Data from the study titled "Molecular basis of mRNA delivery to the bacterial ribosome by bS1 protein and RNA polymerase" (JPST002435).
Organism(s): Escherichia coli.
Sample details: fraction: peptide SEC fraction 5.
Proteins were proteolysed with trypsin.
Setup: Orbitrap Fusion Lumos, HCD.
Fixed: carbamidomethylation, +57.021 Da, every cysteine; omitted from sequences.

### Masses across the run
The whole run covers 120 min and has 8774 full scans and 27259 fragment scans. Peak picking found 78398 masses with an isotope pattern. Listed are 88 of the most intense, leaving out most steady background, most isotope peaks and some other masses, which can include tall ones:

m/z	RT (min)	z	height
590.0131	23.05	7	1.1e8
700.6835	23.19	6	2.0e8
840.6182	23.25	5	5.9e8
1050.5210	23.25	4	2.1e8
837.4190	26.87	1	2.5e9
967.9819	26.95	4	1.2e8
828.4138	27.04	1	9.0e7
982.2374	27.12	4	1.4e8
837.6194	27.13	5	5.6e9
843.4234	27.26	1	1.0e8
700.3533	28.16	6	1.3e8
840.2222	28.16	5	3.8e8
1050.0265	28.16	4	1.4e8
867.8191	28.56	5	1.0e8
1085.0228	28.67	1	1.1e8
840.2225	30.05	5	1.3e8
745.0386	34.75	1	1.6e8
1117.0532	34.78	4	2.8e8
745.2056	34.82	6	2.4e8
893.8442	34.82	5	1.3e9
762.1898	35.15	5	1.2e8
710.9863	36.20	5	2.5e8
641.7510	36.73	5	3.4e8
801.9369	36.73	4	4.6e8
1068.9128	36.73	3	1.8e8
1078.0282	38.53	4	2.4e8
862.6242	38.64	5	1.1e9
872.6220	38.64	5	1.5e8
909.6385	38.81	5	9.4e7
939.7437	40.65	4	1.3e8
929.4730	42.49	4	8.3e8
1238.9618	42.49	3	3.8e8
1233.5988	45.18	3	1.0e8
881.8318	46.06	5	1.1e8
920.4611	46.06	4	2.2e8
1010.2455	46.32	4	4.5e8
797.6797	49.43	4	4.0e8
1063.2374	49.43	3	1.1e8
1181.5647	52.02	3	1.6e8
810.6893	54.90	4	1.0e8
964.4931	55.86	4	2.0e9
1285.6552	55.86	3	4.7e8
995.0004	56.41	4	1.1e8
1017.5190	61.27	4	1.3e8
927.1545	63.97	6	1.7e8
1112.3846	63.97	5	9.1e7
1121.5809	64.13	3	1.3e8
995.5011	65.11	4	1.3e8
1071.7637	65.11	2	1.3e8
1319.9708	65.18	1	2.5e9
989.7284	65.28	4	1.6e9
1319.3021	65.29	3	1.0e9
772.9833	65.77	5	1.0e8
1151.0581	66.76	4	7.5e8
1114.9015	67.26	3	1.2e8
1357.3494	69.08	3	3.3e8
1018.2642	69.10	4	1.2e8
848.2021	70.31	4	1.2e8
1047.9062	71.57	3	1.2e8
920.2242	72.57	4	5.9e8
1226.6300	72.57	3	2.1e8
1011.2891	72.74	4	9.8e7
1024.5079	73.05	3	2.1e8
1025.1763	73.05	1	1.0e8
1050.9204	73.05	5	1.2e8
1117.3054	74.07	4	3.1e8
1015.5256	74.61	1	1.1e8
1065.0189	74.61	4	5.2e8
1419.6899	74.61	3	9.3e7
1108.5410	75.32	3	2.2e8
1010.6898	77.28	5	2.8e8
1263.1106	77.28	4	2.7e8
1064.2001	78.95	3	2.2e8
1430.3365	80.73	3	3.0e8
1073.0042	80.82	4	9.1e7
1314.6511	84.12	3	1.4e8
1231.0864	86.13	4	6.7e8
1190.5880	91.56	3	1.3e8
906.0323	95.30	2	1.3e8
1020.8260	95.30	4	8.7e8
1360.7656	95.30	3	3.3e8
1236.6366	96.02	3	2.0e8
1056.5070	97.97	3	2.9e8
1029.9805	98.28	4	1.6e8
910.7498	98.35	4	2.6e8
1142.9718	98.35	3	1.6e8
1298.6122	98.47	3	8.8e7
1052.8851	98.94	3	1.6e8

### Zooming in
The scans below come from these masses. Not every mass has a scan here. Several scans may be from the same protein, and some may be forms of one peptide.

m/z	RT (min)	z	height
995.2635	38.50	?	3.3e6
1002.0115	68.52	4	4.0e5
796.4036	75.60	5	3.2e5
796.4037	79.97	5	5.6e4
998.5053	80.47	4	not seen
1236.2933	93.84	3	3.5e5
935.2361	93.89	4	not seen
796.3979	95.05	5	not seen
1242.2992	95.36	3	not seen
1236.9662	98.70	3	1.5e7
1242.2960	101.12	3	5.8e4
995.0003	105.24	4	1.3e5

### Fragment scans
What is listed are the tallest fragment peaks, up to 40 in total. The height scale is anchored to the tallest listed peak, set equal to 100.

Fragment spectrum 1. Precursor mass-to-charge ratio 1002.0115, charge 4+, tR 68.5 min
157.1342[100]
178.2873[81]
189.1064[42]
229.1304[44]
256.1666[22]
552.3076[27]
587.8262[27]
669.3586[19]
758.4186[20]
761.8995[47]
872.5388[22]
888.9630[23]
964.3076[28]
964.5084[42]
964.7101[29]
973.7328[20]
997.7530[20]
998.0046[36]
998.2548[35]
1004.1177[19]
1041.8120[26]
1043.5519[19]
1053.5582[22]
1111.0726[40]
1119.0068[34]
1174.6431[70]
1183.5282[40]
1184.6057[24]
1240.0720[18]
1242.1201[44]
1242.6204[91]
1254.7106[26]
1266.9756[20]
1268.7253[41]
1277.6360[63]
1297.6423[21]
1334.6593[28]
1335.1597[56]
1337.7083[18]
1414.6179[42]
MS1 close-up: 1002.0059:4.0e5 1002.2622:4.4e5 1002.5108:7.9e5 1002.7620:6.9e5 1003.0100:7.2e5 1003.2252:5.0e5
Proposed peptides:
* AIQLHPLVCAAYNADFDGDQMAVHVPLTLE(+14.02)AQLE(+14.02)AR (long shot, 25%)
Interpreted peaks: y11 at 1268.7253; y19^2 at 1053.5582; y20^2 at 1111.0726; y21^2 at 1184.6057; y22^2 at 1242.1201; y23^2 at 1277.6360; y24^2 at 1334.6593; b8 at 872.5388; b10^2 at 552.3076; b11 at 1174.6431; b11^2 at 587.8262; b12 at 1337.7083; b12^2 at 669.3586; b14^2 at 761.8995; y2-NH3 at 229.1304; a2 at 157.1342; precursor-NH3^4 at 997.7530; precursor-NH3^4+i at 998.0046; precursor-NH3^4+2i at 998.2548; y22^2+i at 1242.6204; y24^2+i at 1335.1597

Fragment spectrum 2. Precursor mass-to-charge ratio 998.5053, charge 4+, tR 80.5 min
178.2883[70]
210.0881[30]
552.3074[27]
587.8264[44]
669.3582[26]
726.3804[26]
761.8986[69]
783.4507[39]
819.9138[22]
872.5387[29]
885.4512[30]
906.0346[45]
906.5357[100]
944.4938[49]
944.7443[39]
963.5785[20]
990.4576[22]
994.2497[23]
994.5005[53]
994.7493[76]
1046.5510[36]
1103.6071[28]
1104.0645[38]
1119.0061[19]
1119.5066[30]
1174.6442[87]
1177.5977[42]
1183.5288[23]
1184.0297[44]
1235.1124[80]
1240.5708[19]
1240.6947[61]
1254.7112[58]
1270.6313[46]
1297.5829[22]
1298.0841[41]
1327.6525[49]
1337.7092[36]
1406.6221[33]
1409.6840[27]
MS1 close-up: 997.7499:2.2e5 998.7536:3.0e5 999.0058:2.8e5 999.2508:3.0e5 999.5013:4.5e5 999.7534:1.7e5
Proposed peptides: unassigned

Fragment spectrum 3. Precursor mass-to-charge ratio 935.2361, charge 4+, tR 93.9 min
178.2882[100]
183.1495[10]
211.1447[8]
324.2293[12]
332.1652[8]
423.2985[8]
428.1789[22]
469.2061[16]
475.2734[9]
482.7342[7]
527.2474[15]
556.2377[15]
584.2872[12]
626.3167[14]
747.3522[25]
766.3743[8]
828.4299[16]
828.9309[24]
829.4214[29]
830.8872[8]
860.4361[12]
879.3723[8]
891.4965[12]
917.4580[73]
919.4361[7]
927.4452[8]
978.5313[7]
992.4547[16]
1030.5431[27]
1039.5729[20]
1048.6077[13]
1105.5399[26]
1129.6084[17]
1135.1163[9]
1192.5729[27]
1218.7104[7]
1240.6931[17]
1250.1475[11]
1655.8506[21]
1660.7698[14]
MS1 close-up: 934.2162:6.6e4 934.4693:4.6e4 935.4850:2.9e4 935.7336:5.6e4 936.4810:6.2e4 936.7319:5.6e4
Proposed peptides:
* ALM(+15.99)MSTNNILSPANGEPIIVPSQDVVLGLYYMTR(+14.02) (long shot, 35%)
Interpreted peaks: y4 at 584.2872; y5 at 747.3522; y6 at 860.4361; y7 at 917.4580; y8 at 1030.5431; y9 at 1129.6084; y14 at 1655.8506; y14^2 at 828.4299; y18^2 at 1039.5729; b3 at 332.1652; b8 at 879.3723; b9 at 992.4547; b10 at 1105.5399; b11 at 1192.5729; b16 at 1660.7698; int. PI-CO at 183.1495; int. PI at 211.1447; int. PII at 324.2293; int. PIIV at 423.2985; int. PSQD at 428.1789; int. PANGE at 469.2061; int. PSQDV at 527.2474; int. PSQDVV at 626.3167; y14^2+i at 828.9309

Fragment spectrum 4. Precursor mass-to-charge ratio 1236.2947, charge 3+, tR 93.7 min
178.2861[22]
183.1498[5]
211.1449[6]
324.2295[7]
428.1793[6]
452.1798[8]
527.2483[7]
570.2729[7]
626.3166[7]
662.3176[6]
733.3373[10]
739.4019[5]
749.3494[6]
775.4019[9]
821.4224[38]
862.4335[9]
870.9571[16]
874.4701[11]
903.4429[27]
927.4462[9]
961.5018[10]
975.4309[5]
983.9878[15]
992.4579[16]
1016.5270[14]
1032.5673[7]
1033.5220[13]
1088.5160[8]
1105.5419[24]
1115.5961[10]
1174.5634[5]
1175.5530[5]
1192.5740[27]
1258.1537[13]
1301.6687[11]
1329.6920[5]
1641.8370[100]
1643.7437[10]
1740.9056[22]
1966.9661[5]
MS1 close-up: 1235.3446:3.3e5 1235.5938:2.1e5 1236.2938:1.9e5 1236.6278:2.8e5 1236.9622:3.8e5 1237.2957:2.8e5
Proposed peptides:
* ALMM(+15.99)STNNILSPAN(-17.03)GEPIIVPSQDVVLGLYYMTR (long shot, 20%)
* ALM(+15.99)MSTNNILSPAN(-17.03)GEPIIVPSQDVVLGLYYMTR (long shot, 15%)
Interpreted peaks (top candidate): y4 at 570.2729; y5 at 733.3373; y7 at 903.4429; y8 at 1016.5270; y9 at 1115.5961; y11 at 1329.6920; y14 at 1641.8370; y14^2 at 821.4224; y15 at 1740.9056; y15^2 at 870.9571; y18^2 at 1032.5673; y23^2 at 1258.1537; y24^2 at 1301.6687; b9 at 992.4579; b10 at 1105.5419; b11 at 1192.5740; b16 at 1643.7437; b19 at 1966.9661; b9-NH3 at 975.4309; b10-NH3 at 1088.5160; b11-H2O at 1174.5634; b11-NH3 at 1175.5530; int. PI-CO at 183.1498; int. PI at 211.1449; int. PII at 324.2295; int. PSQD at 428.1793; int. PAN(-17.03)GE at 452.1798; int. PSQDV at 527.2483; int. PSQDVV at 626.3166

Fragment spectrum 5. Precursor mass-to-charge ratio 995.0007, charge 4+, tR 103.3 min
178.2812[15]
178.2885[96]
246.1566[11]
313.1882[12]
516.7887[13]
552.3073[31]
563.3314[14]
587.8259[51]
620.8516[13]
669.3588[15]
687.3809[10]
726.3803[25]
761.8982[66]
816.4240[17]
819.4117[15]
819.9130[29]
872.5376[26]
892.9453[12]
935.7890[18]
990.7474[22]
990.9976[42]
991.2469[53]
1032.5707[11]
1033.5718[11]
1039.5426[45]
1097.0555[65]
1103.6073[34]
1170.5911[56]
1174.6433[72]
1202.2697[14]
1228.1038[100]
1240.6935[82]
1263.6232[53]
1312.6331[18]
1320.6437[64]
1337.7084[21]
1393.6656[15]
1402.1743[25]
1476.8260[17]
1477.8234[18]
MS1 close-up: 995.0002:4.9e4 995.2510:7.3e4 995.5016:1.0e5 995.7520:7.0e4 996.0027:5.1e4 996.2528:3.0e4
Proposed peptides:
* AIQLHPLVCAAYNADFDGDQMAVHVPLTLEAQLEAR (very likely, 90%)
Interpreted peaks: y2 at 246.1566; y6 at 687.3809; y7 at 816.4240; y11 at 1240.6935; y11^2 at 620.8516; y13 at 1476.8260; y19^2 at 1039.5426; y20^2 at 1097.0555; y21^2 at 1170.5911; y22^2 at 1228.1038; y23^2 at 1263.6232; y24^2 at 1320.6437; y25^2 at 1402.1743; b3 at 313.1882; b5 at 563.3314; b8 at 872.5376; b9 at 1032.5707; b9^2 at 516.7887; b10 at 1103.6073; b10^2 at 552.3073; b11 at 1174.6433; b11^2 at 587.8259; b12 at 1337.7084; b12^2 at 669.3588; b13^2 at 726.3803; b14^2 at 761.8982; b15^2 at 819.4117; b16^2 at 892.9453; y25-NH3^2 at 1393.6656; precursor-NH3^4 at 990.7474; b15^2+i at 819.9130; precursor-NH3^4+i at 990.9976; precursor-NH3^4+2i at 991.2469; b9+i at 1033.5718; y13+i at 1477.8234

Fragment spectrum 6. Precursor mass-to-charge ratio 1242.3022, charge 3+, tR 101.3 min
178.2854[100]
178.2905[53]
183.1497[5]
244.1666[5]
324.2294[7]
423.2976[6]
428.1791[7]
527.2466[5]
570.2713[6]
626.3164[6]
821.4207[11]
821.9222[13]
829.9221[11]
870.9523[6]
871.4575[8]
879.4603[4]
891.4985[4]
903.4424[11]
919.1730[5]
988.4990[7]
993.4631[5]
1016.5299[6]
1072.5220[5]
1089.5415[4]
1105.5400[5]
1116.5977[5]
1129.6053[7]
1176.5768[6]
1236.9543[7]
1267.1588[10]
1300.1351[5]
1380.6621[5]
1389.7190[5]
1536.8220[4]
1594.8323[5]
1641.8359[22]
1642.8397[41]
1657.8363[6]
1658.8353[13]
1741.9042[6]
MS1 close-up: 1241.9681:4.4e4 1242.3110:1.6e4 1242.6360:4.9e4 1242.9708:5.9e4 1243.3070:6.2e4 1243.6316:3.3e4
Proposed peptides:
* ALMM(+15.99)STNNILSPANGEPIIVPSQ(+0.98)DVVLGLYYMTR (long shot, 20%)
* ALM(+15.99)MSTNNILSPANGEPIIVPSQ(+0.98)DVVLGLYYMTR (long shot, 20%)
* ALM(+15.99)MSTNNILSPAN(+0.98)GEPIIVPSQDVVLGLYYMTR (long shot, 10%)
Interpreted peaks (top candidate): y4 at 570.2713; y7 at 903.4424; y8 at 1016.5299; y14 at 1642.8397; y14^2 at 821.9222; y15 at 1741.9042; y15^2 at 871.4575; y23^2 at 1267.1588; b10 at 1105.5400; int. PII at 324.2294; int. PIIV at 423.2976

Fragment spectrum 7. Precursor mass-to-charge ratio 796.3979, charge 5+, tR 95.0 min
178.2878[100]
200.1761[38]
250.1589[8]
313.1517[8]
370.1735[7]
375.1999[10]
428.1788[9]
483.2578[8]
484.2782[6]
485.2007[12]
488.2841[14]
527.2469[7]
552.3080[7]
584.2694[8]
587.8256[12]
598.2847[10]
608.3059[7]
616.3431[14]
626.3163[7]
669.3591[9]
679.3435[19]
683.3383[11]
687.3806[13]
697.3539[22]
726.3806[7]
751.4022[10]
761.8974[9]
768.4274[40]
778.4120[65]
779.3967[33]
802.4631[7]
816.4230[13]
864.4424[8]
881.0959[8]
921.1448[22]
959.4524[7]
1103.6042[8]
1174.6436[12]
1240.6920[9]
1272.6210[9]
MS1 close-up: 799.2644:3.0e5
Proposed peptides:
* AIQLHPLVCAAYNADFDGDQ(+0.98)MAVHVPLTLEAQLEAR (toss-up, 45%)
* AIQLHPLVCAAYNADFDGDQMAVHVPLTLEAQLEAR at M+1 (long shot, 30%)
* AIQLHPLVCAAYN(+0.98)ADFDGDQMAVHVPLTLEAQLEAR (long shot, 10%)
Interpreted peaks (top candidate): y3 at 375.1999; y4 at 488.2841; y5 at 616.3431; y6 at 687.3806; y7 at 816.4230; y11 at 1240.6920; y24^3 at 881.0959; b10 at 1103.6042; b10^2 at 552.3080; b11 at 1174.6436; b11^2 at 587.8256; b12^2 at 669.3591; b13^2 at 726.3806; b14^2 at 761.8974

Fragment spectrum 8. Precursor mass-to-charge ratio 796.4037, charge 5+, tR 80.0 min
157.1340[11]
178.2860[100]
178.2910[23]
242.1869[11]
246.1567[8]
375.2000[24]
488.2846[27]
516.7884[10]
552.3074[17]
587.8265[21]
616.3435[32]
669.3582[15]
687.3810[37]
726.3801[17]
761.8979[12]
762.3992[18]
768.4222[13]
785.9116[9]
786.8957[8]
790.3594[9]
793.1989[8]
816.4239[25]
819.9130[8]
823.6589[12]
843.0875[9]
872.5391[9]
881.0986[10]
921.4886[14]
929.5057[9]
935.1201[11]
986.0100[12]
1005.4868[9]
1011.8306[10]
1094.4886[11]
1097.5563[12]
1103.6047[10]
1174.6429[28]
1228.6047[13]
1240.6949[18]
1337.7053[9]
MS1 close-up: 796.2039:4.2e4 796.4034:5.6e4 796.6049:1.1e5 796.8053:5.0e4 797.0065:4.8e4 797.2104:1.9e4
Proposed peptides:
* AIQLHPLVCAAYNADFDGDQMAVHVPLTLEAQLEAR at M+1 (very likely, 85%)
* AIQLHPLVCAAYNADFDGDQ(+0.98)MAVHVPLTLEAQLEAR (long shot, 5%)
Interpreted peaks (top candidate): y2 at 246.1567; y3 at 375.2000; y4 at 488.2846; y5 at 616.3435; y6 at 687.3810; y7 at 816.4239; y8 at 929.5057; y11 at 1240.6949; y25^3 at 935.1201; b8 at 872.5391; b9^2 at 516.7884; b10 at 1103.6047; b10^2 at 552.3074; b11 at 1174.6429; b11^2 at 587.8265; b12 at 1337.7053; b12^2 at 669.3582; b13^2 at 726.3801; b14^2 at 761.8979; a2 at 157.1340; b14^2+i at 762.3992

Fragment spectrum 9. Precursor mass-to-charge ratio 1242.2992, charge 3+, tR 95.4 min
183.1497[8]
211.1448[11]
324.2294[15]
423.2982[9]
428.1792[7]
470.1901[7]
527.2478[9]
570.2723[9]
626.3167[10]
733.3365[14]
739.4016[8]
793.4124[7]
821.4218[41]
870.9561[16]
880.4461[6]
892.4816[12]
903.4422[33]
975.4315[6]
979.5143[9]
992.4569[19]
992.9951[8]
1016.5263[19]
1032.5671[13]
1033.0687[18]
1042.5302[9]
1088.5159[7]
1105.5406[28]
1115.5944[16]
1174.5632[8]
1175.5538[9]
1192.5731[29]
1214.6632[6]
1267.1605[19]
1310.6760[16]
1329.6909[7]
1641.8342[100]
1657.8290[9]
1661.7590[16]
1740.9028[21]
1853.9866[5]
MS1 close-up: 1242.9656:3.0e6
Proposed peptides:
* ALMM(+15.99)STNNILSPAN(+0.98)GEPIIVPSQDVVLGLYYMTR (toss-up, 45%)
* ALM(+15.99)MSTNNILSPAN(+0.98)GEPIIVPSQDVVLGLYYMTR (toss-up, 40%)
Interpreted peaks (top candidate): y4 at 570.2723; y5 at 733.3365; y7 at 903.4422; y8 at 1016.5263; y9 at 1115.5944; y10 at 1214.6632; y11 at 1329.6909; y14 at 1641.8342; y14^2 at 821.4218; y15 at 1740.9028; y15^2 at 870.9561; y16 at 1853.9866; y18^2 at 1032.5671; y23^2 at 1267.1605; y24^2 at 1310.6760; b9 at 992.4569; b10 at 1105.5406; b11 at 1192.5731; b16 at 1661.7590; b9-NH3 at 975.4315; b10-NH3 at 1088.5159; b11-H2O at 1174.5632; b11-NH3 at 1175.5538; int. PI-CO at 183.1497; int. PI at 211.1448; int. PII at 324.2294; int. PIIV at 423.2982; int. PSQD at 428.1792; int. PAN(+0.98)GE at 470.1901; int. PSQDV at 527.2478; int. PSQDVV at 626.3167; y18^2+i at 1033.0687

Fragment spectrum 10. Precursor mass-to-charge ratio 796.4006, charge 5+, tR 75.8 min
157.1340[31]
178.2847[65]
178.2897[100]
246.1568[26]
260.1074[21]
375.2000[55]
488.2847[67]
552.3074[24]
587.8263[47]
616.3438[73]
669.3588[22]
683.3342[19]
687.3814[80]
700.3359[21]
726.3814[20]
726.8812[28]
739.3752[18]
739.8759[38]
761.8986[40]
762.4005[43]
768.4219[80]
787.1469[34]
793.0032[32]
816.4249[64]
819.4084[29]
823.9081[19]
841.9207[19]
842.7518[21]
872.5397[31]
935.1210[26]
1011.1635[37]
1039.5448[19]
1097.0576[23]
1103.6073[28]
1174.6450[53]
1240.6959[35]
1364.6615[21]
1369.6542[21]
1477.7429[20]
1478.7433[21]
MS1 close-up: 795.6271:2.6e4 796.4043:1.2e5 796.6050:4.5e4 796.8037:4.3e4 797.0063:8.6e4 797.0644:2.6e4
Proposed peptides:
* AIQLHPLVCAAYNADFDGDQMAVHVPLTLEAQLEAR at M+1 (very likely, 85%)
Interpreted peaks: y2 at 246.1568; y3 at 375.2000; y4 at 488.2847; y5 at 616.3438; y6 at 687.3814; y7 at 816.4249; y11 at 1240.6959; y19^2 at 1039.5448; y20^2 at 1097.0576; y23^3 at 842.7518; y25^3 at 935.1210; b8 at 872.5397; b10 at 1103.6073; b10^2 at 552.3074; b11 at 1174.6450; b11^2 at 587.8263; b12^2 at 669.3588; b13^2 at 726.3814; b14^2 at 761.8986; b15^2 at 819.4084; a2 at 157.1340; int. VC at 260.1074; b13^2+i at 726.8812; b14^2+i at 762.4005

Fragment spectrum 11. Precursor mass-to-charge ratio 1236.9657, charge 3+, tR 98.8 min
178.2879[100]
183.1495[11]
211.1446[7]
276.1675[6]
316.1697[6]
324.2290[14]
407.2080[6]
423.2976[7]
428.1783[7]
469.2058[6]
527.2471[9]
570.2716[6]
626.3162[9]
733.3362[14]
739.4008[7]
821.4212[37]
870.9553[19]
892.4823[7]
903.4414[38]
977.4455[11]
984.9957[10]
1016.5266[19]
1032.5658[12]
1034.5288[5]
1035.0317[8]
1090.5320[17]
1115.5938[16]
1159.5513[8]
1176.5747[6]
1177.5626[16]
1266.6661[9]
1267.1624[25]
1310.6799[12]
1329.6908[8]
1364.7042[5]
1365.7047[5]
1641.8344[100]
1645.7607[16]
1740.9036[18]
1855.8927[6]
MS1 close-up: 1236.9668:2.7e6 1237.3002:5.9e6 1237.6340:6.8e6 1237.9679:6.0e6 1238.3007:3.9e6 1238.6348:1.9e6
Proposed peptides:
* ALMMSTN(+0.98)NILSPANGEPIIVPSQDVVLGLYYMTR (toss-up, 45%)
* ALMMSTNN(+0.98)ILSPANGEPIIVPSQDVVLGLYYMTR (toss-up, 45%)
Interpreted peaks (top candidate): y2 at 276.1675; y3 at 407.2080; y4 at 570.2716; y5 at 733.3362; y7 at 903.4414; y8 at 1016.5266; y9 at 1115.5938; y11 at 1329.6908; y14 at 1641.8344; y14^2 at 821.4212; y15 at 1740.9036; y15^2 at 870.9553; y18^2 at 1032.5658; y23^2 at 1266.6661; b3 at 316.1697; b9 at 977.4455; b10 at 1090.5320; b11 at 1177.5626; b16 at 1645.7607; b18 at 1855.8927; b11-H2O at 1159.5513; int. PI-CO at 183.1495; int. PI at 211.1446; int. PII at 324.2290; int. PIIV at 423.2976; int. PSQD at 428.1783; int. PANGE at 469.2058; int. PSQDV at 527.2471; int. PSQDVV at 626.3162; y23^2+i at 1267.1624

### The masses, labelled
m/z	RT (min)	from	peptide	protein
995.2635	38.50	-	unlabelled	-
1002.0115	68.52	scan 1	AIQLHPLVCAAYNADFDGDQMAVHVPLTLE(+14.02)AQLE(+14.02)AR (only a guess)	rpoC, if the peptide is right
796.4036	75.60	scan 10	AIQLHPLVCAAYNADFDGDQMAVHVPLTLEAQLEAR at M+1	rpoC
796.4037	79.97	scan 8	AIQLHPLVCAAYNADFDGDQMAVHVPLTLEAQLEAR at M+1	rpoC
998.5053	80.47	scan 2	unlabelled	-
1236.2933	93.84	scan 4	ALMM(+15.99)STNNILSPAN(-17.03)GEPIIVPSQDVVLGLYYMTR (only a guess)	rpoC, if the peptide is right
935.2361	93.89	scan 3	ALM(+15.99)MSTNNILSPANGEPIIVPSQDVVLGLYYMTR(+14.02) (only a guess)	rpoC, if the peptide is right
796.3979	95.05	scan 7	AIQLHPLVCAAYNADFDGDQ(+0.98)MAVHVPLTLEAQLEAR (only a guess)	rpoC, if the peptide is right
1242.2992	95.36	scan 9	ALMM(+15.99)STNNILSPAN(+0.98)GEPIIVPSQDVVLGLYYMTR (site uncertain)	rpoC
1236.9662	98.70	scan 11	ALMMSTN(+0.98)NILSPANGEPIIVPSQDVVLGLYYMTR (site uncertain)	rpoC
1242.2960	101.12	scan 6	ALMM(+15.99)STNNILSPANGEPIIVPSQ(+0.98)DVVLGLYYMTR (only a guess)	rpoC, if the peptide is right
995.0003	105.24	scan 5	AIQLHPLVCAAYNADFDGDQMAVHVPLTLEAQLEAR	rpoC

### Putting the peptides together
- Scans 5, 8, 9, 10 and 11: 2 peptides of DNA-directed RNA polymerase subunit beta' (rpoC, P0A8T8). These scans cover residues 446-515 of its 1407 residues. Scans 1, 3, 4, 6 and 7 may belong here too.